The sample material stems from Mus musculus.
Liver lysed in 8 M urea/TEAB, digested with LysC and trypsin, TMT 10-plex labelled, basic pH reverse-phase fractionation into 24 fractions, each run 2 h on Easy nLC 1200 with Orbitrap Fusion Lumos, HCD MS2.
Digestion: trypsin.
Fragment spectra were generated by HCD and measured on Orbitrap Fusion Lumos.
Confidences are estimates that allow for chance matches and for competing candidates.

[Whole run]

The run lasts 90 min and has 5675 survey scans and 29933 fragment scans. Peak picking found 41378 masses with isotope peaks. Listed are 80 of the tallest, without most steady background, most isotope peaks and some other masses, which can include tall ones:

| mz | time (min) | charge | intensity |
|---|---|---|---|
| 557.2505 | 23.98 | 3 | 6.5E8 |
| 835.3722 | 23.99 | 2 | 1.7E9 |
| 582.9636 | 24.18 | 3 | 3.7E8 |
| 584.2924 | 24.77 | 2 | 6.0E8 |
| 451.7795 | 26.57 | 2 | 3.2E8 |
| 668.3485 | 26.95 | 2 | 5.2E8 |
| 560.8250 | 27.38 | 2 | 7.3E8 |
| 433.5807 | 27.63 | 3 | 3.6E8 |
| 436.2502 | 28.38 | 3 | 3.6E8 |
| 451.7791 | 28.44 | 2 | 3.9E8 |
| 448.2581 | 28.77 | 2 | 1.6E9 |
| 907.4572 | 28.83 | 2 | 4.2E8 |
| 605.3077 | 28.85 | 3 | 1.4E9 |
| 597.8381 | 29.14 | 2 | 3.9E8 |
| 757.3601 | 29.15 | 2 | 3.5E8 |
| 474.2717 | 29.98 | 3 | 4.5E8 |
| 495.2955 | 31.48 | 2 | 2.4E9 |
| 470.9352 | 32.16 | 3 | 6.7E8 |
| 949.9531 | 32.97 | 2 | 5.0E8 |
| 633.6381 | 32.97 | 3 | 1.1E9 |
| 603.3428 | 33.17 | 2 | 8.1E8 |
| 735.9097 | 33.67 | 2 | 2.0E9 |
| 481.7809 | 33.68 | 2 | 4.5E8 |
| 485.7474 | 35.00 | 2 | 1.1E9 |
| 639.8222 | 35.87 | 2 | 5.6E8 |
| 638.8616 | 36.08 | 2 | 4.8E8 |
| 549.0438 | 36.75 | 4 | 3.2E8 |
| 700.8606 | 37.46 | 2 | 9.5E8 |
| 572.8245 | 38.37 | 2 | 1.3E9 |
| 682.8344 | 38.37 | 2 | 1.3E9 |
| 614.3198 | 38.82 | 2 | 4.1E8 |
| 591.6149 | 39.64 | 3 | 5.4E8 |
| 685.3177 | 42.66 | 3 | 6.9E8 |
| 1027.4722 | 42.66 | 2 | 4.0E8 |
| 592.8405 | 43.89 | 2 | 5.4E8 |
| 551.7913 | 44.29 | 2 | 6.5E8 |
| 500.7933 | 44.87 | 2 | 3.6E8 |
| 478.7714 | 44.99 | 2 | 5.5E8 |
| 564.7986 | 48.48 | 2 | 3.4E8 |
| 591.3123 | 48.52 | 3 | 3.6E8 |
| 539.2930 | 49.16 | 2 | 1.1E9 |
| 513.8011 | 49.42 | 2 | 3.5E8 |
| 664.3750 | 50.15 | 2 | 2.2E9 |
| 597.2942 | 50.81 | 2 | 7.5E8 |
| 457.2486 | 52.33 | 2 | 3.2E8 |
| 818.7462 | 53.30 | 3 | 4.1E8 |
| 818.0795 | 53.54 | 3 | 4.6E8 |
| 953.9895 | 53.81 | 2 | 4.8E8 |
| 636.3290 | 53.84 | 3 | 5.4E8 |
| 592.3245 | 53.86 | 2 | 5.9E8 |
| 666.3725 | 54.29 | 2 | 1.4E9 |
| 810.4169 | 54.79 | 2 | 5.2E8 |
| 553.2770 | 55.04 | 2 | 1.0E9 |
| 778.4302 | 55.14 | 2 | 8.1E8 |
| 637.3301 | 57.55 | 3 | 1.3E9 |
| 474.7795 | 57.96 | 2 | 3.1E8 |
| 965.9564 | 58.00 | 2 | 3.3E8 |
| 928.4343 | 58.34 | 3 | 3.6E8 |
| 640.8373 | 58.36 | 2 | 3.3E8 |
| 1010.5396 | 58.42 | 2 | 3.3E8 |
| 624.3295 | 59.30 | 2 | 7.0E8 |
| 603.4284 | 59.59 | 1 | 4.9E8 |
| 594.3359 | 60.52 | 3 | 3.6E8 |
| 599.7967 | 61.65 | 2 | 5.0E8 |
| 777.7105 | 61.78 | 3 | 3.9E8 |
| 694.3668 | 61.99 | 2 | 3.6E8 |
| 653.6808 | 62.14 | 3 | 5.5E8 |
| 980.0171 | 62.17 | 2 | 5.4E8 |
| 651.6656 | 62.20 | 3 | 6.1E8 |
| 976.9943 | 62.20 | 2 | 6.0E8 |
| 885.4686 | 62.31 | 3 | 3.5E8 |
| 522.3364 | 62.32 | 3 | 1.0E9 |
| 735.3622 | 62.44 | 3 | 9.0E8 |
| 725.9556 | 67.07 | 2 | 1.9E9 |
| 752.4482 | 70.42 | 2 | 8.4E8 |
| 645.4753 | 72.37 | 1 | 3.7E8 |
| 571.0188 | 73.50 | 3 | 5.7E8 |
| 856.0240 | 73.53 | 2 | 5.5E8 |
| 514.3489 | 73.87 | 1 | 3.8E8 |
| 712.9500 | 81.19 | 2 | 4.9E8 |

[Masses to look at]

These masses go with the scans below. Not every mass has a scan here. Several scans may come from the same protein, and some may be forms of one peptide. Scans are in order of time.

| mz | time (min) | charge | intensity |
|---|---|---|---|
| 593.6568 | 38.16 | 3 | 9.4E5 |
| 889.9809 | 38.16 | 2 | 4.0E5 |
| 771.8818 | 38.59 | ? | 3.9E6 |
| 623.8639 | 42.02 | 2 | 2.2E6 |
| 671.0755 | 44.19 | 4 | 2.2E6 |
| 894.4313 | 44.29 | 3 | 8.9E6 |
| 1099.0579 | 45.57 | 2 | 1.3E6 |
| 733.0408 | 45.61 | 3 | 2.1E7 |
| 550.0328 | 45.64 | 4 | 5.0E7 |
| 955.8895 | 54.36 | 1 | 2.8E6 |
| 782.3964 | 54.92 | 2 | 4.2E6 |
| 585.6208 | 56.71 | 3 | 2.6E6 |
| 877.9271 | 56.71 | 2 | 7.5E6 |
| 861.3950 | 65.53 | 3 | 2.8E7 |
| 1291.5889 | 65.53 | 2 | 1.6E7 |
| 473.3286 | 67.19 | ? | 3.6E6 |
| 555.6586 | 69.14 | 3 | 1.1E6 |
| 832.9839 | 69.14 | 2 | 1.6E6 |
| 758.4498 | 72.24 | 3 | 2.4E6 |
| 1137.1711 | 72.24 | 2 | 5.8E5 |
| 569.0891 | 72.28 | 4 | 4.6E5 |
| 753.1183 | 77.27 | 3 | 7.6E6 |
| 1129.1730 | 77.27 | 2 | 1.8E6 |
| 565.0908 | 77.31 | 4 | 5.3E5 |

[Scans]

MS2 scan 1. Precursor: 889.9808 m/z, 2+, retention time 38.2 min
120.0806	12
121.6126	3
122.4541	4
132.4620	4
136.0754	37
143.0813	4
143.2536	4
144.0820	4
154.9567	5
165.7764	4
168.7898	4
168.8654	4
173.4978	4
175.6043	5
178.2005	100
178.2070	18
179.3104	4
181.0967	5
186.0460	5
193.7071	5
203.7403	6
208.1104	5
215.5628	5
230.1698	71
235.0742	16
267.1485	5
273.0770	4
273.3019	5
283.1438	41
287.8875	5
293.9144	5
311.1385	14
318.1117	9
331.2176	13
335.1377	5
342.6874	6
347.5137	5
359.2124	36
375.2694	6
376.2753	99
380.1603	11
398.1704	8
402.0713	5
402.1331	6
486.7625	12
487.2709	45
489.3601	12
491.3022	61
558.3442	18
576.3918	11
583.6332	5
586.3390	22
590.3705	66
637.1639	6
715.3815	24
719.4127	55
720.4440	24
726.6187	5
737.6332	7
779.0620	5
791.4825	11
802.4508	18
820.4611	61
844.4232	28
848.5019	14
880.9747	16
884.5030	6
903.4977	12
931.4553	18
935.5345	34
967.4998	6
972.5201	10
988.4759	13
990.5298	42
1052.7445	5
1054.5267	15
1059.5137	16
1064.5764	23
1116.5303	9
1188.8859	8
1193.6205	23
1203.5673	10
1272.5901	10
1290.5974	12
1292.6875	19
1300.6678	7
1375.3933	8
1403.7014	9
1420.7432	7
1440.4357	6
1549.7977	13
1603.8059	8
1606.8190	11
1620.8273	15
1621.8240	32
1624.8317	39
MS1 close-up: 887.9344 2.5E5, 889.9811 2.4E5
Identified fragments: y1 at 376.2753, y2 at 489.3601, y3 at 576.3918, y5 at 720.4440, y6 at 791.4825, y7 at 848.5019, y8 at 935.5345, y9 at 1064.5764, y10 at 1193.6205, y11 at 1292.6875, y12 at 1420.7432, b1 at 359.2124, b2 at 487.2709, b3 at 586.3390, b4 at 715.3815, b5 at 844.4232, b6 at 931.4553, b7 at 988.4759, b8 at 1059.5137, b9 at 1116.5303, b10 at 1203.5673, b11 at 1290.5974, b11-H2O at 1272.5901, a1 at 331.2176, a3 at 558.3442, parent-H2O++ at 880.9747, cleaved tag at 230.1698
Peptide call: [+229.1629]-EQVEESGAGSSLK[+229.1629] (very high)
From: Golgb1 protein (Golgb1, B2RWW2)

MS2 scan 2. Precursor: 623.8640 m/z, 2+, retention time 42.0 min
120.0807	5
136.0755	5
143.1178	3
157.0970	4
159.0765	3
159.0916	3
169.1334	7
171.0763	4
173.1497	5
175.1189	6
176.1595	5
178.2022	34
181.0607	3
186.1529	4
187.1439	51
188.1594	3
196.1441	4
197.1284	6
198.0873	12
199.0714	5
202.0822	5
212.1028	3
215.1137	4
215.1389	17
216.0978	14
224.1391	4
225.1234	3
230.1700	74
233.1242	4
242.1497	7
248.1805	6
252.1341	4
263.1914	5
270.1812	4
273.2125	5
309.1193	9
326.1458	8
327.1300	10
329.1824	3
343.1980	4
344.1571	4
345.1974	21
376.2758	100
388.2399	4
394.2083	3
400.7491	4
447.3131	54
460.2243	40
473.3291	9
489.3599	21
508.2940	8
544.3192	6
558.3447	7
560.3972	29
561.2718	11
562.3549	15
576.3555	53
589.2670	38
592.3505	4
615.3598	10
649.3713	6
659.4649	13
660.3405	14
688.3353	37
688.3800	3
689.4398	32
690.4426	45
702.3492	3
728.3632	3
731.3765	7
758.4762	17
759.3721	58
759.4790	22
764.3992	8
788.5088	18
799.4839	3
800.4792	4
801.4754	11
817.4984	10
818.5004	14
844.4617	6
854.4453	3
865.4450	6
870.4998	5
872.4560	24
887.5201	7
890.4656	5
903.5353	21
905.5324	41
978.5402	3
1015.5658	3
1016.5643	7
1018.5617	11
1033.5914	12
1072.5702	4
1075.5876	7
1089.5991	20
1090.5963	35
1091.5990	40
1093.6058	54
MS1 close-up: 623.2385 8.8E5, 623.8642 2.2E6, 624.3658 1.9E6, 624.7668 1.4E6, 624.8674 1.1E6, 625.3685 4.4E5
Identified fragments: y1 at 376.2758, y2 at 447.3131, y3 at 576.3555, y4 at 689.4398, y5 at 817.4984, b2 at 215.1389, b3 at 343.1980, y3-H2O at 558.3447, y5-H2O at 799.4839, y5-NH3 at 800.4792, y7-NH3 at 1015.5658, b2-H2O at 197.1284, a2 at 187.1439, internal QSQ-H2O at 326.1458, internal LQS at 329.1824, internal QSQ at 344.1571, cleaved tag at 230.1700
Peptide call: TLQSQLEAK[+229.1629] (very high)
From: Golgb1 protein (Golgb1, B2RWW2)

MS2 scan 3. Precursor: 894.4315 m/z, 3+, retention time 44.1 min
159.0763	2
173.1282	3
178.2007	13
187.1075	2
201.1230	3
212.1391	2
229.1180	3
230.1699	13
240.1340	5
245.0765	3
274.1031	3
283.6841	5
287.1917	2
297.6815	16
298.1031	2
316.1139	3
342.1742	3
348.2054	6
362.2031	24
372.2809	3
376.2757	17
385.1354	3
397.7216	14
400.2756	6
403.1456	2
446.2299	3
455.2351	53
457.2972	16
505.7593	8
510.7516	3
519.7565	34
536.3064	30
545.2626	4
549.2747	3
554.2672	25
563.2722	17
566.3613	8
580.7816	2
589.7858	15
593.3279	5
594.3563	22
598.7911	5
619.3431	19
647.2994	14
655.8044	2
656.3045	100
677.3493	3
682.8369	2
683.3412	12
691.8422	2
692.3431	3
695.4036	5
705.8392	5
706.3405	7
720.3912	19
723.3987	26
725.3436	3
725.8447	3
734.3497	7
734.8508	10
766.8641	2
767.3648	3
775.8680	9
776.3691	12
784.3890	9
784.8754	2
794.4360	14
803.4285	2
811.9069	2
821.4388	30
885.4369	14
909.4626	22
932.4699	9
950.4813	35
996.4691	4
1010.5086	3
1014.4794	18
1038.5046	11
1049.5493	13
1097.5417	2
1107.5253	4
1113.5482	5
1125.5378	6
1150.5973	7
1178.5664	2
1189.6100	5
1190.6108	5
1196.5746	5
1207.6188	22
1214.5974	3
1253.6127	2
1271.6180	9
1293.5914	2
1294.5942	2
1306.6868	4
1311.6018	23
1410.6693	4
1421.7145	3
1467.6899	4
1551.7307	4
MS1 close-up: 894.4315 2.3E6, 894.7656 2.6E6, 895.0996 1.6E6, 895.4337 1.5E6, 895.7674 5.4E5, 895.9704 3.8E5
Identified fragments: y1 at 376.2757, y2 at 536.3064, y3 at 683.3412, y3++ at 342.1742, y4 at 784.3890, y5 at 885.4369, y6 at 1014.4794, y7 at 1113.5482, y8 at 1214.5974, y9 at 1271.6180, b1 at 287.1917, b2 at 400.2756, b3 at 457.2972, b4 at 594.3563, b4++ at 297.6815, b5 at 723.3987, b5++ at 362.2031, b6 at 794.4360, b6++ at 397.7216, b7 at 909.4626, b7++ at 455.2351, b8 at 1038.5046, b8++ at 519.7565, b9 at 1125.5378, b9++ at 563.2722, b10 at 1196.5746, b10++ at 598.7911, b11 at 1311.6018, b11++ at 656.3045, b12 at 1410.6693, b12++ at 705.8392, b13 at 1467.6899, b13++ at 734.3497, b14++ at 784.8754, y3-CH4SO at 619.3431, y4-CH4SO at 720.3912, y4-NH3 at 767.3648, y5-CH4SO at 821.4388, y6-CH4SO at 950.4813, y6-H2O at 996.4691, y7-CH4SO at 1049.5493, y8-CH4SO at 1150.5973, y9-CH4SO at 1207.6188, y9-H2O at 1253.6127, y10-CH4SO at 1306.6868, y11-CH4SO at 1421.7145, y11-NH3++ at 734.8508, b7-H2O++ at 446.2299, b8-H2O++ at 510.7516, b9-H2O at 1107.5253, b9-H2O++ at 554.2672, b10-H2O at 1178.5664, b10-H2O++ at 589.7858, b11-H2O at 1293.5914, b11-H2O++ at 647.2994, b13-H2O++ at 725.3436, b14-H2O++ at 775.8680, a2 at 372.2809, a4 at 566.3613, a5 at 695.4036, a8 at 1010.5086, a9 at 1097.5417, internal SA at 159.0763, internal TV-CO at 173.1282, internal TV at 201.1230, internal VE at 229.1180, internal DE at 245.0765, internal SAD at 274.1031, internal EAD-H2O at 298.1031, internal EAD at 316.1139, internal ADES at 403.1456, cleaved tag at 230.1699, b12++ iso1 at 706.3405, b13-H2O++ iso1 at 725.8447, b14-H2O++ iso1 at 776.3691, b11-H2O iso1 at 1294.5942
Peptide call: [+229.1629]-GLGHEADESADVGTVETTM[+15.9949]C[+57.0215]K[+229.1629] (very high)
From: GTP-binding protein (Ifi47, Q61635)

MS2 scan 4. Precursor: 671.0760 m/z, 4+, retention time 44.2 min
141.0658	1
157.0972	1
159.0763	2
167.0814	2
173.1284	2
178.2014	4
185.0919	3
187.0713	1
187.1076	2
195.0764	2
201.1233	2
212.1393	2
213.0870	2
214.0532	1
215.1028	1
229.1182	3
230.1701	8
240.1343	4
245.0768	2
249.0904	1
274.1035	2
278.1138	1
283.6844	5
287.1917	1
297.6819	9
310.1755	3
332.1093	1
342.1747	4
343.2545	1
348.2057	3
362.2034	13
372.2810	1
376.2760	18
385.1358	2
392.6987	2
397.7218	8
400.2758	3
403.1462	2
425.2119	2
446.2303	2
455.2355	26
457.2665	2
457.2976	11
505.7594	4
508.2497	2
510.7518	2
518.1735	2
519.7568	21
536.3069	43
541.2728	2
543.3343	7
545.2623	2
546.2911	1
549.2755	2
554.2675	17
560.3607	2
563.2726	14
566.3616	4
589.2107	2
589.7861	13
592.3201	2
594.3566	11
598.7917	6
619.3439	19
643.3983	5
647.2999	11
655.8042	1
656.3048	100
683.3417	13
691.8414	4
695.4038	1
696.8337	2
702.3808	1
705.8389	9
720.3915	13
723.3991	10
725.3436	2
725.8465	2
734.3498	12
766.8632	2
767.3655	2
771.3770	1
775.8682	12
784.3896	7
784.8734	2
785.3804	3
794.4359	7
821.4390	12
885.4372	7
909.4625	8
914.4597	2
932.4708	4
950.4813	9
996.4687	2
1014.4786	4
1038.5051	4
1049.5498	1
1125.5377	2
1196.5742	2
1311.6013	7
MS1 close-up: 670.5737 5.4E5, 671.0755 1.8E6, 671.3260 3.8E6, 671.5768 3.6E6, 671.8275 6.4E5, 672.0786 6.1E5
The same neutral mass as scan 3, at another charge and at about the same time. Shared peaks include that scan's b14++, y1, y2, y3, y3++, y4, y5 and y6.
Identified fragments: y1 at 376.2760, y2 at 536.3069, y3 at 683.3417, y3++ at 342.1747, y4 at 784.3896, y4++ at 392.6987, y5 at 885.4372, y6 at 1014.4786, b1 at 287.1917, b2 at 400.2758, b3 at 457.2976, b4 at 594.3566, b4++ at 297.6819, b5 at 723.3991, b5++ at 362.2034, b6 at 794.4359, b6++ at 397.7218, b7 at 909.4625, b7++ at 455.2355, b8 at 1038.5051, b8++ at 519.7568, b9 at 1125.5377, b9++ at 563.2726, b10 at 1196.5742, b10++ at 598.7917, b11 at 1311.6013, b11++ at 656.3048, b12++ at 705.8389, b13++ at 734.3498, b14++ at 784.8734, y3-CH4SO at 619.3439, y3-CH4SO++ at 310.1755, y4-CH4SO at 720.3915, y4-NH3 at 767.3655, y5-CH4SO at 821.4390, y6-CH4SO at 950.4813, y6-H2O at 996.4687, y7-CH4SO at 1049.5498, b7-H2O++ at 446.2303, b8-H2O++ at 510.7518, b9-H2O++ at 554.2675, b10-H2O++ at 589.7861, b11-H2O++ at 647.2999, b12-H2O++ at 696.8337, b13-H2O++ at 725.3436, b14-H2O++ at 775.8682, a2 at 372.2810, a4 at 566.3616, a5 at 695.4038, internal SA-H2O at 141.0658, internal VG at 157.0972, internal SA at 159.0763, internal TV-CO at 173.1284, internal AD at 187.0713, internal DV-CO at 187.1076, internal TV at 201.1233, internal DV at 215.1028, internal VE at 229.1182, internal DE at 245.0768, internal TM[+15.9949] at 249.0904, internal SAD at 274.1035, internal DES at 332.1093, internal ADES at 403.1462, cleaved tag at 230.1701, b13-H2O++ iso1 at 725.8465, b14++ iso1 at 785.3804
Peptide call: [+229.1629]-GLGHEADESADVGTVETTM[+15.9949]C[+57.0215]K[+229.1629] (very high)
From: GTP-binding protein (Ifi47, Q61635)

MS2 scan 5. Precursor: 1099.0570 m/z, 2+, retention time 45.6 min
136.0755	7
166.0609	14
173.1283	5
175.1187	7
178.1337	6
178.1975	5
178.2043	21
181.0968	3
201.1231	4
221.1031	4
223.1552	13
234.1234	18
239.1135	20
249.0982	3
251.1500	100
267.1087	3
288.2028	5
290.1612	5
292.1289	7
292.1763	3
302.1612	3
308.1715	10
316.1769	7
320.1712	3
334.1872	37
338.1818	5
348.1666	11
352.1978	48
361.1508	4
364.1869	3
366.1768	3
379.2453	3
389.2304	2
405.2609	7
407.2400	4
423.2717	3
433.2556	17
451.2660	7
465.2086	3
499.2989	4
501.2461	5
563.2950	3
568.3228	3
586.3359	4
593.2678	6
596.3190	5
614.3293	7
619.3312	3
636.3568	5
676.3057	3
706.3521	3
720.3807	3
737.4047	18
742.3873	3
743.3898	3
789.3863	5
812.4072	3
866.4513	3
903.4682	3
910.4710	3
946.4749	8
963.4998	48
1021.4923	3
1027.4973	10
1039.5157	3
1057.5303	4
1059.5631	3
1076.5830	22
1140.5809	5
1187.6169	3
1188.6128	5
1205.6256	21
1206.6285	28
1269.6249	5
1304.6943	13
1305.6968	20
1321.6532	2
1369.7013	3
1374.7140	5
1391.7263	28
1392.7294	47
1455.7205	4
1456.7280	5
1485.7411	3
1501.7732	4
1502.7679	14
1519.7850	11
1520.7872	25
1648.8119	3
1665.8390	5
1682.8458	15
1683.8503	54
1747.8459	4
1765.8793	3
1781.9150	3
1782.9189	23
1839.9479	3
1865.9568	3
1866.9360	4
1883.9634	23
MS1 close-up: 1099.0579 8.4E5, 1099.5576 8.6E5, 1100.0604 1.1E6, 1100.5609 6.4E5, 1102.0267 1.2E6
Identified fragments: y1 at 175.1187, y2 at 288.2028, y4 at 563.2950, y8 at 1027.4973, y9 at 1140.5809, y10 at 1269.6249, y12 at 1455.7205, b2 at 251.1500, b3 at 352.1978, b4 at 451.2660, b5 at 614.3293, b6 at 742.3873, b9 at 1057.5303, y4-CH4SO at 499.2989, y5-CH4SO at 636.3568, y6-CH4SO at 737.4047, y7-CH4SO at 866.4513, y8-CH4SO at 963.4998, y9-CH4SO at 1076.5830, y10-CH4SO at 1205.6256, y11-CH4SO at 1304.6943, y12-CH4SO at 1391.7263, y13-CH4SO at 1519.7850, y14-CH4SO at 1682.8458, y15-CH4SO at 1781.9150, b3-H2O at 334.1872, b4-H2O at 433.2556, b5-H2O at 596.3190, b8-H2O at 910.4710, b9-H2O at 1039.5157, a2 at 223.1552, a4 at 423.2717, a5 at 586.3359, internal HTV-H2O at 320.1712, internal HTV at 338.1818, internal TVY at 364.1869, internal PETH at 465.2086, internal HTVY at 501.2461, internal PETHQ at 593.2678, imm. Y at 136.0755, y10-CH4SO iso1 at 1206.6285, y11-CH4SO iso1 at 1305.6968, y12-CH4SO iso1 at 1392.7294, y12 iso1 at 1456.7280
Peptide call: LHTVYQSVELPETHQM[+15.9949]LR (very high)
From: Short-chain specific acyl-CoA dehydrogenase, mitochondrial (Acads, Q07417)

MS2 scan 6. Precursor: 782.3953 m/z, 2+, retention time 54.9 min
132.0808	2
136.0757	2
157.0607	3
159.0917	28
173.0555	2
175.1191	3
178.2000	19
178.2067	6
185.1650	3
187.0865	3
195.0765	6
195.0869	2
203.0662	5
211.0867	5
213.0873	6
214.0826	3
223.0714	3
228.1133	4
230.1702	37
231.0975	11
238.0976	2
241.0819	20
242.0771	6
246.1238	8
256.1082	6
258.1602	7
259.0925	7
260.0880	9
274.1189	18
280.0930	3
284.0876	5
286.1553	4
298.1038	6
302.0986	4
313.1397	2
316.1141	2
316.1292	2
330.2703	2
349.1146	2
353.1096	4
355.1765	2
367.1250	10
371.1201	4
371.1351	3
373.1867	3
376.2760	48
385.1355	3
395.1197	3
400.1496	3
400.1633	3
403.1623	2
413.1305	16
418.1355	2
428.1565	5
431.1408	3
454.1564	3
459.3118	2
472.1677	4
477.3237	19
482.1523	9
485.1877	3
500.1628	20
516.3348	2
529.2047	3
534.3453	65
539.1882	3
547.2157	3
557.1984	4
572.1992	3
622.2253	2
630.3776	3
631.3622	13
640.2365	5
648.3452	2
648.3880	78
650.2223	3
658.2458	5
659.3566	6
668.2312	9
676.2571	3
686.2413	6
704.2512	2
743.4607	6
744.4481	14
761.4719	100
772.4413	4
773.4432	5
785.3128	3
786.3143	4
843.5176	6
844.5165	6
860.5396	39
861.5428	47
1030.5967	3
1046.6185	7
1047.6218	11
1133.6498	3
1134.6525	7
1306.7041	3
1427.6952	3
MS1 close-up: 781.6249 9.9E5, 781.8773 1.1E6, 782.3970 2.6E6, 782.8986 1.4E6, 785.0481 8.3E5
Identified fragments: y1 at 376.2760, y2 at 477.3237, y3 at 534.3453, y4 at 648.3880, y5 at 761.4719, y6 at 860.5396, y7 at 1046.6185, y8 at 1133.6498, b2 at 259.0925, b3 at 316.1141, b4 at 431.1408, b6 at 704.2512, y2-H2O at 459.3118, y3-H2O at 516.3348, y4-H2O at 630.3776, y4-NH3 at 631.3622, y5-H2O at 743.4607, y5-NH3 at 744.4481, y6-NH3 at 843.5176, b2-H2O at 241.0819, b3-H2O at 298.1038, b4-H2O at 413.1305, b5-H2O at 500.1628, b6-H2O at 686.2413, b7-H2O at 785.3128, a2 at 231.0975, a6 at 676.2571, internal GD at 173.0555, internal DS at 203.0662, internal GDS-H2O at 242.0771, internal SW-CO at 246.1238, internal SW-H2O at 256.1082, internal WV-CO at 258.1602, internal GDS at 260.0880, internal SW at 274.1189, internal EGD-H2O at 284.0876, internal WV at 286.1553, internal EGD at 302.0986, internal SWV-H2O at 355.1765, internal SWV at 373.1867, imm. W at 159.0917, cleaved tag at 230.1702, y6-NH3 iso1 at 844.5165
Peptide call: EEGDSWVLNGTK[+229.1629] (very high)
From: Short-chain specific acyl-CoA dehydrogenase, mitochondrial (Acads, Q07417)

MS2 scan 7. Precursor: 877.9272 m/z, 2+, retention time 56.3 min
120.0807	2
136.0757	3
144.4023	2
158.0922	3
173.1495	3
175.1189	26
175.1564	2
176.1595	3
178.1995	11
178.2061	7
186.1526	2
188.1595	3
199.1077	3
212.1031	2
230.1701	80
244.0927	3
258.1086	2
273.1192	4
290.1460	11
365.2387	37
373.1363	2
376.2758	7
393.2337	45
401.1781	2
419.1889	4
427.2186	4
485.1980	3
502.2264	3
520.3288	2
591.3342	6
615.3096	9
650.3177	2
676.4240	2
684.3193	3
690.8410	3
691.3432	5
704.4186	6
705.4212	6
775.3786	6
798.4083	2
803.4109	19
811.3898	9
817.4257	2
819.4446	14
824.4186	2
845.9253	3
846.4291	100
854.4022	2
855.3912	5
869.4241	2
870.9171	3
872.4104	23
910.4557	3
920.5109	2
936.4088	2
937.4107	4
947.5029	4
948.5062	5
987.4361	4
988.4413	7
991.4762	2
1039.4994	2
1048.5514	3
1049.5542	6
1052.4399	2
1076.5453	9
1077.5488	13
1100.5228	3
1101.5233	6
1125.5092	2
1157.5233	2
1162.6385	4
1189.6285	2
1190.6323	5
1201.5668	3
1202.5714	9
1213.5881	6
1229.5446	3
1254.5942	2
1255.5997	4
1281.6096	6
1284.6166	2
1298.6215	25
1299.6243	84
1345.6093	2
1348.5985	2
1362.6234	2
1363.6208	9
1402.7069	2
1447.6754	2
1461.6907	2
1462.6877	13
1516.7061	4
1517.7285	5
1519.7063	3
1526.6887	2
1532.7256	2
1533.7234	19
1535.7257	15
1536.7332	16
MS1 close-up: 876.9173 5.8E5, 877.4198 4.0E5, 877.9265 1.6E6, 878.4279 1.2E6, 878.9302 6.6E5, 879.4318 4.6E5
Identified fragments: y1 at 175.1189, y2 at 290.1460, y3 at 419.1889, y7 at 936.4088, y11 at 1362.6234, b1 at 393.2337, b3 at 591.3342, b4 at 704.4186, b5 at 819.4446, b6 at 947.5029, b7 at 1076.5453, b8 at 1189.6285, y1-NH3 at 158.0922, y2-NH3 at 273.1192, y3-H2O at 401.1781, y4-CH4SO at 502.2264, y5-CH4SO at 615.3096, y7-CH4SO at 872.4104, y8-CH4SO at 987.4361, y9-CH4SO at 1100.5228, y10-CH4SO at 1201.5668, y11-CH4SO at 1298.6215, a1 at 365.2387, a4 at 676.4240, a7 at 1048.5514, parent-CH4SO++ at 845.9253, internal DQE at 373.1363, internal PTID at 427.2186, internal PTIDQE at 684.3193, imm. Y at 136.0757, cleaved tag at 230.1701, b6 iso1 at 948.5062
Peptide call: [+229.1629]-YPTIDQELM[+15.9949]EDR (very high)
From: Alcohol dehydrogenase 4 (Class II), pi polypeptide (Adh4, Q496S1)

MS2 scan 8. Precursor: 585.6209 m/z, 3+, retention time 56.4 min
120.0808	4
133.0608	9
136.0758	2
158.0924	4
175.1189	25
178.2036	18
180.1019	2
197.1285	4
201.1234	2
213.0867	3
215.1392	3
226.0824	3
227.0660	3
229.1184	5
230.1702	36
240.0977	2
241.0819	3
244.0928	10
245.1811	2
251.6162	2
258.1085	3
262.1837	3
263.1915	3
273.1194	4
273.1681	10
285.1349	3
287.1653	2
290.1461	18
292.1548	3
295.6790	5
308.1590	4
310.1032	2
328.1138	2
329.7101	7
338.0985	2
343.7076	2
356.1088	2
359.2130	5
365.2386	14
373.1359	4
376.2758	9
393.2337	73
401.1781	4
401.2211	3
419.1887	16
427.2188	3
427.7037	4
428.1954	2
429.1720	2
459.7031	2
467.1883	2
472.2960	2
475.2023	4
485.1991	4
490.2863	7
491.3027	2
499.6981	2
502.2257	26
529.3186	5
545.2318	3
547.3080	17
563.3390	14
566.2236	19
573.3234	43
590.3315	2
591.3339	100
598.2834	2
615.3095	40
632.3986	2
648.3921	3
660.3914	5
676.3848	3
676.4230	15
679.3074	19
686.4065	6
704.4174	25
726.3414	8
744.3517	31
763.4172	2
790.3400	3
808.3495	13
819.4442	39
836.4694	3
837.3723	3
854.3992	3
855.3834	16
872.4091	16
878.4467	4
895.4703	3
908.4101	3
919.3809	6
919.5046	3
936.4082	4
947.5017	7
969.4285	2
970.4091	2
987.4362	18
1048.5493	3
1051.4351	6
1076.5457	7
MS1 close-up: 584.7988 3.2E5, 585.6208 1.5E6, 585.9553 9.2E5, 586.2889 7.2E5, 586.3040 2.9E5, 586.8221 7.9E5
The same neutral mass as scan 7, in a different charge state and at about the same time. Shared peaks include scan 7's b4, b5, b6, b7, y1, y2, y3 and y7.
Identified fragments: y1 at 175.1189, y2 at 290.1461, y3 at 419.1887, y4 at 566.2236, y5 at 679.3074, y6 at 808.3495, y7 at 936.4082, y8 at 1051.4351, b1 at 393.2337, b2 at 490.2863, b3 at 591.3339, b4 at 704.4174, b5 at 819.4442, b6 at 947.5017, b7 at 1076.5457, y1-NH3 at 158.0924, y2-NH3 at 273.1194, y3-H2O at 401.1781, y4-CH4SO at 502.2257, y5-CH4SO at 615.3095, y6-CH4SO at 744.3517, y6-H2O at 790.3400, y7-CH4SO at 872.4091, y7-NH3 at 919.3809, y7-H2O++ at 459.7031, y8-CH4SO at 987.4362, b3-H2O at 573.3234, b4-H2O at 686.4065, a1 at 365.2386, a3 at 563.3390, a4 at 676.4230, a6 at 919.5046, a7 at 1048.5493, internal TI-H2O at 197.1285, internal ID-CO at 201.1234, internal TI at 215.1392, internal ID at 229.1184, internal QE-H2O at 240.0977, internal DQ at 244.0928, internal QE at 258.1085, internal DQE at 373.1359, internal PTID at 427.2188, imm. Y at 136.0758, cleaved tag at 230.1702
Peptide call: [+229.1629]-YPTIDQELM[+15.9949]EDR (very high)
From: Alcohol dehydrogenase 4 (Class II), pi polypeptide (Adh4, Q496S1)

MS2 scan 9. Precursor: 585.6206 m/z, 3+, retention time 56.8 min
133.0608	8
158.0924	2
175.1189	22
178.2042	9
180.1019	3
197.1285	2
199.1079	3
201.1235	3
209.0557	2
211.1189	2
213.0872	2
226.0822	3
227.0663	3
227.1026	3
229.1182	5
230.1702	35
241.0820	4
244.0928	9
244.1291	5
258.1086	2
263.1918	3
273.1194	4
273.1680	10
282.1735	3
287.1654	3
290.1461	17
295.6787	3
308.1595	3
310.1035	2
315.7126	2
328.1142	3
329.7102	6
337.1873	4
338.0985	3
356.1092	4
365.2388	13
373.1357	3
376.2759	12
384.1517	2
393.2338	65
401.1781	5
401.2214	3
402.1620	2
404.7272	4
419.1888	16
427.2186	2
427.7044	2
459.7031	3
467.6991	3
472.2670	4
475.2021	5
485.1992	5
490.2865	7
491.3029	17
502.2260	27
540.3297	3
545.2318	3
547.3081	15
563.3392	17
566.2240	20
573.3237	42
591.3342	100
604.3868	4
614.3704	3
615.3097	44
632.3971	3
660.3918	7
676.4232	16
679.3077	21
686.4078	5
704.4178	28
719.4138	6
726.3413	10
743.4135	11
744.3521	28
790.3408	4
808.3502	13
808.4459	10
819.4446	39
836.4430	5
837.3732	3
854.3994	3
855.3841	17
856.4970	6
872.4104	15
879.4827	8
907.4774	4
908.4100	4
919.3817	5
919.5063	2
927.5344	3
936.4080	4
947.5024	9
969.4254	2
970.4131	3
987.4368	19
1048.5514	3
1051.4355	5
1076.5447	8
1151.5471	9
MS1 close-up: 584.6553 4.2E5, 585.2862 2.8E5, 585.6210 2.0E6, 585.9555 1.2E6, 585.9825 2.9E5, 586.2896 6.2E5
The same neutral mass as scan 7, at another charge and at about the same time. Recurring here: scan 7's b4, b5, b6, b7, y1, y2, y3 and y7.
Identified fragments: y1 at 175.1189, y2 at 290.1461, y3 at 419.1888, y4 at 566.2240, y5 at 679.3077, y6 at 808.3502, y7 at 936.4080, y8 at 1051.4355, b1 at 393.2338, b2 at 490.2865, b3 at 591.3342, b4 at 704.4178, b5 at 819.4446, b6 at 947.5024, b7 at 1076.5447, y1-NH3 at 158.0924, y2-NH3 at 273.1194, y3-H2O at 401.1781, y3-NH3 at 402.1620, y4-CH4SO at 502.2260, y5-CH4SO at 615.3097, y6-CH4SO at 744.3521, y6-H2O at 790.3408, y7-CH4SO at 872.4104, y7-NH3 at 919.3817, y7-H2O++ at 459.7031, y8-CH4SO at 987.4368, b3-H2O at 573.3237, b4-H2O at 686.4078, a1 at 365.2388, a3 at 563.3392, a4 at 676.4232, a6 at 919.5063, a7 at 1048.5514, internal PT at 199.1079, internal ID-CO at 201.1235, internal ID at 229.1182, internal DQ at 244.0928, internal QE at 258.1086, internal DQE at 373.1357, internal PTID at 427.2186, cleaved tag at 230.1702
Peptide call: [+229.1629]-YPTIDQELM[+15.9949]EDR (very high)
From: Alcohol dehydrogenase 4 (Class II), pi polypeptide (Adh4, Q496S1)

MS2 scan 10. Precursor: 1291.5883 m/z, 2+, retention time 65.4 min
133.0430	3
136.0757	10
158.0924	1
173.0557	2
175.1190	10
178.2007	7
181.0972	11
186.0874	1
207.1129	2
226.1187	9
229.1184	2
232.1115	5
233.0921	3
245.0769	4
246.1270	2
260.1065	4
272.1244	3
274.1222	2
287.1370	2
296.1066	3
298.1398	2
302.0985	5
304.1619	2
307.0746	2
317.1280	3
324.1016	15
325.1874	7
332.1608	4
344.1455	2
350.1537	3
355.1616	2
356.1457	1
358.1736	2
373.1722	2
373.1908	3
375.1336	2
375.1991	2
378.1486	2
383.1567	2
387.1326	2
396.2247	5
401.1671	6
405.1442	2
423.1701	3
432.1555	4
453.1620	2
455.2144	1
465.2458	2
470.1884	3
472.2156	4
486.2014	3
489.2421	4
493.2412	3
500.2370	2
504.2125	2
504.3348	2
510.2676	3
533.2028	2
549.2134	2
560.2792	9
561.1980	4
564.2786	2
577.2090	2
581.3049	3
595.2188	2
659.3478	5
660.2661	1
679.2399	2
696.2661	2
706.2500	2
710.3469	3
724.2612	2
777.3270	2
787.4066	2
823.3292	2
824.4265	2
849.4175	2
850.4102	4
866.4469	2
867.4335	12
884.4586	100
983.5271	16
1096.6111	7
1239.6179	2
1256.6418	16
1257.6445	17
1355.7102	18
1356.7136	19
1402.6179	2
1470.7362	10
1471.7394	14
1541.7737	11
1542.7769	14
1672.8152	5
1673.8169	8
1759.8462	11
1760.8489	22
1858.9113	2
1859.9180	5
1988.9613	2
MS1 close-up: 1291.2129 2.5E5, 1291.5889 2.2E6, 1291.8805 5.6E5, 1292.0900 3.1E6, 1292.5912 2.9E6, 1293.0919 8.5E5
Identified fragments: y1 at 175.1190, y2 at 304.1619, y3 at 375.1991, y4 at 489.2421, y5 at 560.2792, y6 at 659.3478, y7 at 787.4066, y8 at 884.4586, y9 at 983.5271, y10 at 1096.6111, y11 at 1256.6418, y12 at 1355.7102, y13 at 1470.7362, y14 at 1541.7737, y15 at 1672.8152, y16 at 1759.8462, y17 at 1858.9113, b2 at 324.1016, b3 at 423.1701, b5 at 595.2188, b6 at 724.2612, b7 at 823.3292, y1-NH3 at 158.0924, y2-NH3 at 287.1370, y3-NH3 at 358.1736, y4-NH3 at 472.2156, y8-H2O at 866.4469, y8-NH3 at 867.4335, y11-NH3 at 1239.6179, b5-H2O at 577.2090, b6-H2O at 706.2500, a2 at 296.1066, a6 at 696.2661, internal GD at 173.0557, internal AN at 186.0874, internal PQ at 226.1187, internal EV at 229.1184, internal C[+57.0215]V-CO at 232.1115, internal DE at 245.0769, internal C[+57.0215]L-CO at 246.1270, internal C[+57.0215]V at 260.1065, internal VGD at 272.1244, internal C[+57.0215]L at 274.1222, internal GDE at 302.0985, internal C[+57.0215]VG at 317.1280, internal VPQ at 325.1874, internal DEV at 344.1455, internal VC[+57.0215]L at 373.1908, internal DVC[+57.0215] at 375.1336, internal PQVA at 396.2247, internal VGDE at 401.1671, internal SMAD at 405.1442, internal C[+57.0215]VGD at 432.1555, internal PQVAN at 510.2676, internal PQVANA at 581.3049, imm. C(cam) at 133.0430, imm. Y at 136.0757, y11 iso1 at 1257.6445, y12 iso1 at 1356.7136, y13 iso1 at 1471.7394, y14 iso1 at 1542.7769, y15 iso1 at 1673.8169, y16 iso1 at 1760.8489
Peptide call: YC[+57.0215]VGDEVSMADVC[+57.0215]LVPQVANAER (very high)
From: Maleylacetoacetate isomerase (Gstz1, Q9WVL0)

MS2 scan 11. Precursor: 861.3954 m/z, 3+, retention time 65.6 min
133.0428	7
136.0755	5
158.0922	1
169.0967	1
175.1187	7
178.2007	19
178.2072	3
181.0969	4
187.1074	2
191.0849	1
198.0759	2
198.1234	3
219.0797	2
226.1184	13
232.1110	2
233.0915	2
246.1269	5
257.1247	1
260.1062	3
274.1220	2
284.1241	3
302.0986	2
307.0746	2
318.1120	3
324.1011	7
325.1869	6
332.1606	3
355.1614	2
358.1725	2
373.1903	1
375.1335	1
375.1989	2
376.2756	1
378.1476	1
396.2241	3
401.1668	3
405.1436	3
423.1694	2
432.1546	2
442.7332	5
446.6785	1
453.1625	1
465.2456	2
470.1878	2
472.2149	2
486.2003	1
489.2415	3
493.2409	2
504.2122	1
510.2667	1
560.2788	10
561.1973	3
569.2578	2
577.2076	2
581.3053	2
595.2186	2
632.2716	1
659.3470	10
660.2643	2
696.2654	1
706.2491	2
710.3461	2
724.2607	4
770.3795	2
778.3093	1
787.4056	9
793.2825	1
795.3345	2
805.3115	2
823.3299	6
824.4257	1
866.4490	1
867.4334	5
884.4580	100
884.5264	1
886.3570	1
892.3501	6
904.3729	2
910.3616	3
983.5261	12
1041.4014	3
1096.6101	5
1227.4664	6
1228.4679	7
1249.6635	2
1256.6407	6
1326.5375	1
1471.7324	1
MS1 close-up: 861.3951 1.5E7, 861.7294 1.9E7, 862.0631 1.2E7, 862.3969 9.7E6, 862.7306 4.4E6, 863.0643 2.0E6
The same neutral mass as scan 10, at another charge and at about the same time. The peaks in common include that scan's y4, y5, y6, y7, y8, y9, y10 and y11.
Identified fragments: y1 at 175.1187, y3 at 375.1989, y4 at 489.2415, y5 at 560.2788, y6 at 659.3470, y7 at 787.4056, y8 at 884.4580, y8++ at 442.7332, y9 at 983.5261, y10 at 1096.6101, y11 at 1256.6407, b2 at 324.1011, b3 at 423.1694, b5 at 595.2186, b6 at 724.2607, b7 at 823.3299, b8 at 910.3616, b9 at 1041.4014, b11 at 1227.4664, b12 at 1326.5375, y1-NH3 at 158.0922, y3-NH3 at 358.1725, y4-NH3 at 472.2149, y7-NH3 at 770.3795, y8-H2O at 866.4490, y8-NH3 at 867.4334, b5-H2O at 577.2076, b6-H2O at 706.2491, b7-H2O at 805.3115, b8-H2O at 892.3501, a6 at 696.2654, a7 at 795.3345, internal VS-H2O at 169.0967, internal VS at 187.1074, internal SM-CO at 191.0849, internal PQ-CO at 198.1234, internal SM at 219.0797, internal PQ at 226.1184, internal C[+57.0215]V-CO at 232.1110, internal C[+57.0215]L-CO at 246.1269, internal ANA at 257.1247, internal C[+57.0215]V at 260.1062, internal C[+57.0215]L at 274.1220, internal GDE at 302.0986, internal MAD at 318.1120, internal VPQ at 325.1869, internal VC[+57.0215]L at 373.1903, internal DVC[+57.0215] at 375.1335, internal PQVA at 396.2241, internal VGDE at 401.1668, internal SMAD at 405.1436, internal C[+57.0215]VGD at 432.1546, internal PQVAN at 510.2667, internal PQVANA at 581.3053, imm. C(cam) at 133.0428, imm. Y at 136.0755, b11 iso1 at 1228.4679
Peptide call: YC[+57.0215]VGDEVSMADVC[+57.0215]LVPQVANAER (very high)
From: Maleylacetoacetate isomerase (Gstz1, Q9WVL0)

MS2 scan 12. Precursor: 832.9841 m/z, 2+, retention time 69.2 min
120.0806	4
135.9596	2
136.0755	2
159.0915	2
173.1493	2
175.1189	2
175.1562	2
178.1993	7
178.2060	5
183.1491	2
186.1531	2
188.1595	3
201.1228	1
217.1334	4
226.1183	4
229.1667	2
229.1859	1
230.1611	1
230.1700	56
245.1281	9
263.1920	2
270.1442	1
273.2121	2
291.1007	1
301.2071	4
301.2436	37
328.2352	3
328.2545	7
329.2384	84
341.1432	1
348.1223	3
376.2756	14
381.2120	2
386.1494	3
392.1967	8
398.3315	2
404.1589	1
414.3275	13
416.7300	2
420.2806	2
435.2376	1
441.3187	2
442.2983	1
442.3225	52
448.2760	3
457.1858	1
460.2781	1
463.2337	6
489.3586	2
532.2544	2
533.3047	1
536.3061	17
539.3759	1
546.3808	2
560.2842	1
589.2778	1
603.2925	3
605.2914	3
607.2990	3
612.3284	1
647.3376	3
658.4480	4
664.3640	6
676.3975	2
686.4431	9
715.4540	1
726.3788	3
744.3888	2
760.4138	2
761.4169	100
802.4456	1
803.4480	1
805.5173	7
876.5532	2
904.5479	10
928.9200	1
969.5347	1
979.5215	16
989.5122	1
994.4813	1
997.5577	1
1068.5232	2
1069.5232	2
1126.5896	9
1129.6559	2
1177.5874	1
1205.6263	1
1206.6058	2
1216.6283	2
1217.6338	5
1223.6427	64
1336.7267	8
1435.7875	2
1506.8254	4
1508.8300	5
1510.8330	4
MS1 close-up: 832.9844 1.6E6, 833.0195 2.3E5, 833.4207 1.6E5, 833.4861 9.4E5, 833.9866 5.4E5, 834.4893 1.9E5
Identified fragments: y1 at 376.2756, y2 at 536.3061, y3 at 664.3640, y4 at 761.4169, y5++ at 416.7300, y6 at 979.5215, y7 at 1126.5896, y8 at 1223.6427, y8++ at 612.3284, y9 at 1336.7267, b1 at 329.2384, b2 at 442.3225, b3 at 539.3759, b4 at 686.4431, b6 at 904.5479, b8 at 1129.6559, y3-NH3 at 647.3376, y4-NH3 at 744.3888, y8-NH3 at 1206.6058, a1 at 301.2436, a2 at 414.3275, a4 at 658.4480, a6 at 876.5532, internal PF-CO at 217.1334, internal PQ at 226.1183, internal PF at 245.1281, internal PQC[+57.0215] at 386.1494, internal PFF at 392.1967, internal APQC[+57.0215] at 457.1858, internal PFFA at 463.2337, internal PFFAP at 560.2842, imm. F at 120.0806, cleaved tag at 230.1700
Peptide call: [+229.1629]-VIPFFAPQC[+57.0215]K[+229.1629] (very high)
From: Alcohol dehydrogenase 4 (Class II), pi polypeptide (Adh4, Q496S1)

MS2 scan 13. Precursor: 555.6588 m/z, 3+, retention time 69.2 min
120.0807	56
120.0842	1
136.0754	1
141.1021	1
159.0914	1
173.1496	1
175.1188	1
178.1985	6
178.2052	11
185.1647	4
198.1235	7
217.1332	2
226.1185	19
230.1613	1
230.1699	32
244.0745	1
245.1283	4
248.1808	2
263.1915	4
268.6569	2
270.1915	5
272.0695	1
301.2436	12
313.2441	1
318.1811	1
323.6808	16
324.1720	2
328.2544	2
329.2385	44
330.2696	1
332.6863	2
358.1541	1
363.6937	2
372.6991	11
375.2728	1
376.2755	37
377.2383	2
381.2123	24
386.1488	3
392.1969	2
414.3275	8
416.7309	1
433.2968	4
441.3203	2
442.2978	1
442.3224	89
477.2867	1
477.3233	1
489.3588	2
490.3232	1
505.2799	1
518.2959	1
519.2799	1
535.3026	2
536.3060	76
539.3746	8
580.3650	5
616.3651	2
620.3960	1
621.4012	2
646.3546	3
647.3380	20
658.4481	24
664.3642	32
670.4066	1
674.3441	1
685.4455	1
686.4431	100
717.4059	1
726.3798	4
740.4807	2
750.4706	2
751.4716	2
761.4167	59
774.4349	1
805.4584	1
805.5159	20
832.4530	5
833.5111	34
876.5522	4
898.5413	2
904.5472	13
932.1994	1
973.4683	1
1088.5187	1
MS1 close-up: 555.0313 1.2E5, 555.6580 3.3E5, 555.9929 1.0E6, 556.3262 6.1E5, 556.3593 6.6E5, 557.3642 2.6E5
The same neutral mass as scan 12, at another charge and at about the same time. The peaks in common include scan 12's b3, b4, b6, y1, y2, y3, y4 and y5++.
Identified fragments: y1 at 376.2755, y2 at 536.3060, y2++ at 268.6569, y3 at 664.3642, y3++ at 332.6863, y4 at 761.4167, y4++ at 381.2123, y5 at 832.4530, y5++ at 416.7309, b1 at 329.2385, b2 at 442.3224, b3 at 539.3746, b4 at 686.4431, b5 at 833.5111, b6 at 904.5472, y2-H2O at 518.2959, y2-NH3 at 519.2799, y3-H2O at 646.3546, y3-NH3 at 647.3380, y3-NH3++ at 324.1720, y4-NH3++ at 372.6991, a1 at 301.2436, a2 at 414.3275, a4 at 658.4481, a5 at 805.5159, a6 at 876.5522, internal PQ-CO at 198.1235, internal PF-CO at 217.1332, internal PQ at 226.1185, internal PF at 245.1283, internal PQC[+57.0215] at 386.1488, internal PFF at 392.1969, internal IPFF at 505.2799, imm. F at 120.0807, cleaved tag at 230.1699
Peptide call: [+229.1629]-VIPFFAPQC[+57.0215]K[+229.1629] (very high)
From: Alcohol dehydrogenase 4 (Class II), pi polypeptide (Adh4, Q496S1)

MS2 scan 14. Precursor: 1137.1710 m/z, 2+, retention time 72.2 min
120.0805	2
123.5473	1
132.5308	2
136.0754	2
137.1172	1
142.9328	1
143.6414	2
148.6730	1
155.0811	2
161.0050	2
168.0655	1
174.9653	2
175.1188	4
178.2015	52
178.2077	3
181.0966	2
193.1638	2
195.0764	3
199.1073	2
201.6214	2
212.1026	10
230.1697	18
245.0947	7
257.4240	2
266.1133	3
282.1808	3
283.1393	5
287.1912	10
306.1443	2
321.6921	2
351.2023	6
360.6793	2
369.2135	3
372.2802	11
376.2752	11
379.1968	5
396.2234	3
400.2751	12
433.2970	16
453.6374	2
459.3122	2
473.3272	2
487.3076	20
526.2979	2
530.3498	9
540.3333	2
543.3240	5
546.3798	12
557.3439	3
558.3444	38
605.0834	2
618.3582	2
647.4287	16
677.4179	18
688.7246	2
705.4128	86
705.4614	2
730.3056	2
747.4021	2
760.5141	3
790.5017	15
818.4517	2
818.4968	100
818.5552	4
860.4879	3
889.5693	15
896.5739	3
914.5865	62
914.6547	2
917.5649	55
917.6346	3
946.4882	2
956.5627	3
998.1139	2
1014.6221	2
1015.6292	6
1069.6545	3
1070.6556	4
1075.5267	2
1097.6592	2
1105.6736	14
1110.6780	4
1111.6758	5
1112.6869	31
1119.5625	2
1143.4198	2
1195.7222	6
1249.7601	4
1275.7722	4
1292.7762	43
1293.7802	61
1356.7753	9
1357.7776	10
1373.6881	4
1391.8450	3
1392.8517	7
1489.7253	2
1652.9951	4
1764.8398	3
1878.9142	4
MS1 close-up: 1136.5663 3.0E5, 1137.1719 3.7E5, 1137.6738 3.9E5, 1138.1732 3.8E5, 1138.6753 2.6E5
Identified fragments: y1 at 376.2752, y2 at 433.2970, y3 at 546.3798, y4 at 647.4287, y5 at 760.5141, y7 at 914.5865, y8 at 1015.6292, y9 at 1112.6869, y11 at 1356.7753, b1 at 287.1912, b2 at 400.2751, b3 at 487.3076, b4 at 558.3444, b5 at 705.4128, b6 at 818.4968, b7 at 917.5649, b8 at 1014.6221, y7-H2O at 896.5739, y10-CH4SO at 1195.7222, y11-CH4SO at 1292.7762, y12-CH4SO at 1391.8450, b4-H2O at 540.3333, b9-CH4SO at 1097.6592, a2 at 372.2802, a3 at 459.3122, a4 at 530.3498, a5 at 677.4179, a6 at 790.5017, a7 at 889.5693, internal PG at 155.0811, internal PT-H2O at 181.0966, internal PT at 199.1073, internal PM[+15.9949] at 245.0947, internal SAF at 306.1443, internal TPGL at 369.2135, imm. F at 120.0805, cleaved tag at 230.1697, y11-CH4SO iso1 at 1293.7802, y11 iso1 at 1357.7776
Peptide call: [+229.1629]-GISAFLVPM[+15.9949]PTPGLTLGK[+229.1629] (very high)
From: Short-chain specific acyl-CoA dehydrogenase, mitochondrial (Acads, Q07417)

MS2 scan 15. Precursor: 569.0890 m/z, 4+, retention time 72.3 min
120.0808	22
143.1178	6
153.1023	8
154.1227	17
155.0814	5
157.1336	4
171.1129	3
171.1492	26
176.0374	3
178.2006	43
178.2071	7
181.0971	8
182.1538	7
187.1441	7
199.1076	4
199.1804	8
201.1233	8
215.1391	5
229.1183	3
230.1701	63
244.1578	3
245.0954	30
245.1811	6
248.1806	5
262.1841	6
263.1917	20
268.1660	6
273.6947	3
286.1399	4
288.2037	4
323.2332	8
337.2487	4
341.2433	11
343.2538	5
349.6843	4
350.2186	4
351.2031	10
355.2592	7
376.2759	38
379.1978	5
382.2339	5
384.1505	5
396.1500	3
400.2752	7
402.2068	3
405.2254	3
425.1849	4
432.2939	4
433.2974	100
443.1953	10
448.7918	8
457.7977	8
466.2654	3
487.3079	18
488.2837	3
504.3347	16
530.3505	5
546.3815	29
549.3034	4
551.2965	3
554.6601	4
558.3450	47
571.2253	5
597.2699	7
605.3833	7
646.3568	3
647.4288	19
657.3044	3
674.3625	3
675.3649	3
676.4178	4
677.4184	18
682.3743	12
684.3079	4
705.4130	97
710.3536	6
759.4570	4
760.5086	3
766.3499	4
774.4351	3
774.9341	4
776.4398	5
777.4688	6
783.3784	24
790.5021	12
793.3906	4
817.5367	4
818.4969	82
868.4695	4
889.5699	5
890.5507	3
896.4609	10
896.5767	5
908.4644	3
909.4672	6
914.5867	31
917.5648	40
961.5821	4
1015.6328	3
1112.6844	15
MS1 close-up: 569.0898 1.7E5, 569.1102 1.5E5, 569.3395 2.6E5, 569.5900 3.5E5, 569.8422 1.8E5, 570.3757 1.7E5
Same neutral mass as scan 14, in a different charge state and at about the same time. Shared peaks include that scan's y1, y2, y3, y4, y5, y7, y8 and y9.
Identified fragments: y1 at 376.2759, y2 at 433.2974, y3 at 546.3815, y3++ at 273.6947, y4 at 647.4288, y5 at 760.5086, y6 at 817.5367, y7 at 914.5867, y7++ at 457.7977, y8 at 1015.6328, y9 at 1112.6844, b2 at 400.2752, b3 at 487.3079, b4 at 558.3450, b5 at 705.4130, b6 at 818.4969, b7 at 917.5648, y7-H2O at 896.5767, y7-H2O++ at 448.7918, a4 at 530.3505, a5 at 677.4184, a6 at 790.5021, a7 at 889.5699, internal GL-CO at 143.1178, internal PG at 155.0814, internal GL at 171.1129, internal PT-H2O at 181.0971, internal LT-CO at 187.1441, internal PT at 199.1076, internal IS at 201.1233, internal LT at 215.1391, internal PM[+15.9949] at 245.0954, internal PGL at 268.1660, internal PM[+15.9949]PT at 443.1953, internal PTPGL at 466.2654, internal PM[+15.9949]PTPG at 597.2699, imm. F at 120.0808, cleaved tag at 230.1701
Peptide call: [+229.1629]-GISAFLVPM[+15.9949]PTPGLTLGK[+229.1629] (very high)
From: Short-chain specific acyl-CoA dehydrogenase, mitochondrial (Acads, Q07417)

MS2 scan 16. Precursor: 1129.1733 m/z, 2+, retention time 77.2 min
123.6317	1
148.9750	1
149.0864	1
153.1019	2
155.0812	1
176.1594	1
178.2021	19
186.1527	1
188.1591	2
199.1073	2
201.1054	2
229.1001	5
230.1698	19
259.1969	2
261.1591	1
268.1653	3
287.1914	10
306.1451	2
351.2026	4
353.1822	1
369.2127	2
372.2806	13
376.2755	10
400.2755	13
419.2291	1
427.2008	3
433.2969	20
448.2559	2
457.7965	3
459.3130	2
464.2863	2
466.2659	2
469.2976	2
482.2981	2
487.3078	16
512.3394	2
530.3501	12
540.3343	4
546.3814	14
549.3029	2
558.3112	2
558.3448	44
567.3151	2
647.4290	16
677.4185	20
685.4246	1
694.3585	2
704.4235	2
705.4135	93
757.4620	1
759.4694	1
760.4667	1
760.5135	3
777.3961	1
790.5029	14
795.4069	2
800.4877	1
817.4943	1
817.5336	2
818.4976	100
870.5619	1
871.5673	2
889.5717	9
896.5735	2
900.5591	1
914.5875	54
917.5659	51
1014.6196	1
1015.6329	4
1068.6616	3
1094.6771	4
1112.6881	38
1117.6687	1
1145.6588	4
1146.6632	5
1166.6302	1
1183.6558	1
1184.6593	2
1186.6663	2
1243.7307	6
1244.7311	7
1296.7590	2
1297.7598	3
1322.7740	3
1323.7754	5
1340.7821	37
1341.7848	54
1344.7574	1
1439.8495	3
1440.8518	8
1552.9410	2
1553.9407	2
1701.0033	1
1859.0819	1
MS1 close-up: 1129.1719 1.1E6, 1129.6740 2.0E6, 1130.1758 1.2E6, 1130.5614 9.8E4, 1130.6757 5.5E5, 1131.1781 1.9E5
Against scan 15, the neutral mass is about 15.99 Da lighter. Shared peaks include that scan's y2, y3, y4, y5, y6, y7, y8 and y9.
Identified fragments: y1 at 376.2755, y2 at 433.2969, y3 at 546.3814, y4 at 647.4290, y5 at 760.5135, y6 at 817.5336, y7 at 914.5875, y8 at 1015.6329, y9 at 1112.6881, y10 at 1243.7307, y11 at 1340.7821, y12 at 1439.8495, y13 at 1552.9410, b1 at 287.1914, b2 at 400.2755, b3 at 487.3078, b4 at 558.3448, b5 at 705.4135, b6 at 818.4976, b7 at 917.5659, b8 at 1014.6196, b9 at 1145.6588, y7-H2O at 896.5735, y9-H2O at 1094.6771, y11-H2O at 1322.7740, b3-H2O at 469.2976, b4-H2O at 540.3343, b6-H2O at 800.4877, a1 at 259.1969, a2 at 372.2806, a3 at 459.3130, a4 at 530.3501, a5 at 677.4185, a6 at 790.5029, a7 at 889.5717, a9 at 1117.6687, internal PG at 155.0812, internal PT at 199.1073, internal PM-CO at 201.1054, internal PM at 229.1001, internal FL at 261.1591, internal PGL at 268.1653, internal SAF at 306.1451, internal PTPG at 353.1822, internal TPGL at 369.2127, internal ISAF at 419.2291, internal PMPT at 427.2008, internal PTPGL at 466.2659, internal PGLTL at 482.2981, internal PTPGLT at 567.3151, cleaved tag at 230.1698, b9 iso1 at 1146.6632, y10 iso1 at 1244.7311, y11-H2O iso1 at 1323.7754, y11 iso1 at 1341.7848, y13 iso1 at 1553.9407
Peptide call: [+229.1629]-GISAFLVPMPTPGLTLGK[+229.1629] (very high)
From: Short-chain specific acyl-CoA dehydrogenase, mitochondrial (Acads, Q07417)

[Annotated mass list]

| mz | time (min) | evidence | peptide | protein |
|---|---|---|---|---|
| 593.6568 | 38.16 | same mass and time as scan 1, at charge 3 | [+229.1629]-EQVEESGAGSSLK[+229.1629] | Golgb1 |
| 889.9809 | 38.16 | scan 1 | [+229.1629]-EQVEESGAGSSLK[+229.1629] | Golgb1 |
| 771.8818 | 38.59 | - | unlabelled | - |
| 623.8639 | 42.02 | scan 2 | TLQSQLEAK[+229.1629] | Golgb1 |
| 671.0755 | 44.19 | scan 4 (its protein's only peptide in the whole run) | [+229.1629]-GLGHEADESADVGTVETTM[+15.9949]C[+57.0215]K[+229.1629] | Ifi47 (rests on one peptide) |
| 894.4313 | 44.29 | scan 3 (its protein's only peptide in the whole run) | [+229.1629]-GLGHEADESADVGTVETTM[+15.9949]C[+57.0215]K[+229.1629] | Ifi47 (rests on one peptide) |
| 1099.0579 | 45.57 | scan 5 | LHTVYQSVELPETHQM[+15.9949]LR | Acads |
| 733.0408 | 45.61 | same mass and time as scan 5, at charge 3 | LHTVYQSVELPETHQM[+15.9949]LR | Acads |
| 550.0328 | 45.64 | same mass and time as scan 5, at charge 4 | LHTVYQSVELPETHQM[+15.9949]LR | Acads |
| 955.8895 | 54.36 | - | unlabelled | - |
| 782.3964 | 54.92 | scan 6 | EEGDSWVLNGTK[+229.1629] | Acads |
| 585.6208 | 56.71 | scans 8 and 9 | [+229.1629]-YPTIDQELM[+15.9949]EDR | Adh4 |
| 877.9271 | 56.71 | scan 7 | [+229.1629]-YPTIDQELM[+15.9949]EDR | Adh4 |
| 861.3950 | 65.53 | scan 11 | YC[+57.0215]VGDEVSMADVC[+57.0215]LVPQVANAER | Gstz1 |
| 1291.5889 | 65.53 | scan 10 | YC[+57.0215]VGDEVSMADVC[+57.0215]LVPQVANAER | Gstz1 |
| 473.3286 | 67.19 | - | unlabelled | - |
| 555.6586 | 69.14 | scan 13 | [+229.1629]-VIPFFAPQC[+57.0215]K[+229.1629] | Adh4 |
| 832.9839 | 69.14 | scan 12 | [+229.1629]-VIPFFAPQC[+57.0215]K[+229.1629] | Adh4 |
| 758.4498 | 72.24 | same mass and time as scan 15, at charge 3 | [+229.1629]-GISAFLVPM[+15.9949]PTPGLTLGK[+229.1629] | Acads |
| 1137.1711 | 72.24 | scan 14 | [+229.1629]-GISAFLVPM[+15.9949]PTPGLTLGK[+229.1629] | Acads |
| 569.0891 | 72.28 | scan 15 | [+229.1629]-GISAFLVPM[+15.9949]PTPGLTLGK[+229.1629] | Acads |
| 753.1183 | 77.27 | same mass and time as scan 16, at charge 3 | [+229.1629]-GISAFLVPMPTPGLTLGK[+229.1629] | Acads |
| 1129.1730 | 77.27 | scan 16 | [+229.1629]-GISAFLVPMPTPGLTLGK[+229.1629] | Acads |
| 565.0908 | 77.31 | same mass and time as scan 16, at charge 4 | [+229.1629]-GISAFLVPMPTPGLTLGK[+229.1629] | Acads |

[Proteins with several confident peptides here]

- Scans 1 and 2: 2 peptides of Golgb1 protein (Golgb1, B2RWW2). These scans cover residues 836-844 and 948-960 of its 3238 residues.
- Scans 5, 6, 14, 15 and 16: 3 peptides of Short-chain specific acyl-CoA dehydrogenase, mitochondrial (Acads, Q07417). These scans cover residues 25-42, 172-183 and 209-226 of its 412 residues.
- Scans 7, 8, 9, 12 and 13: 2 peptides of Alcohol dehydrogenase 4 (Class II), pi polypeptide (Adh4, Q496S1). These scans cover residues 90-99 and 120-131 of its 377 residues.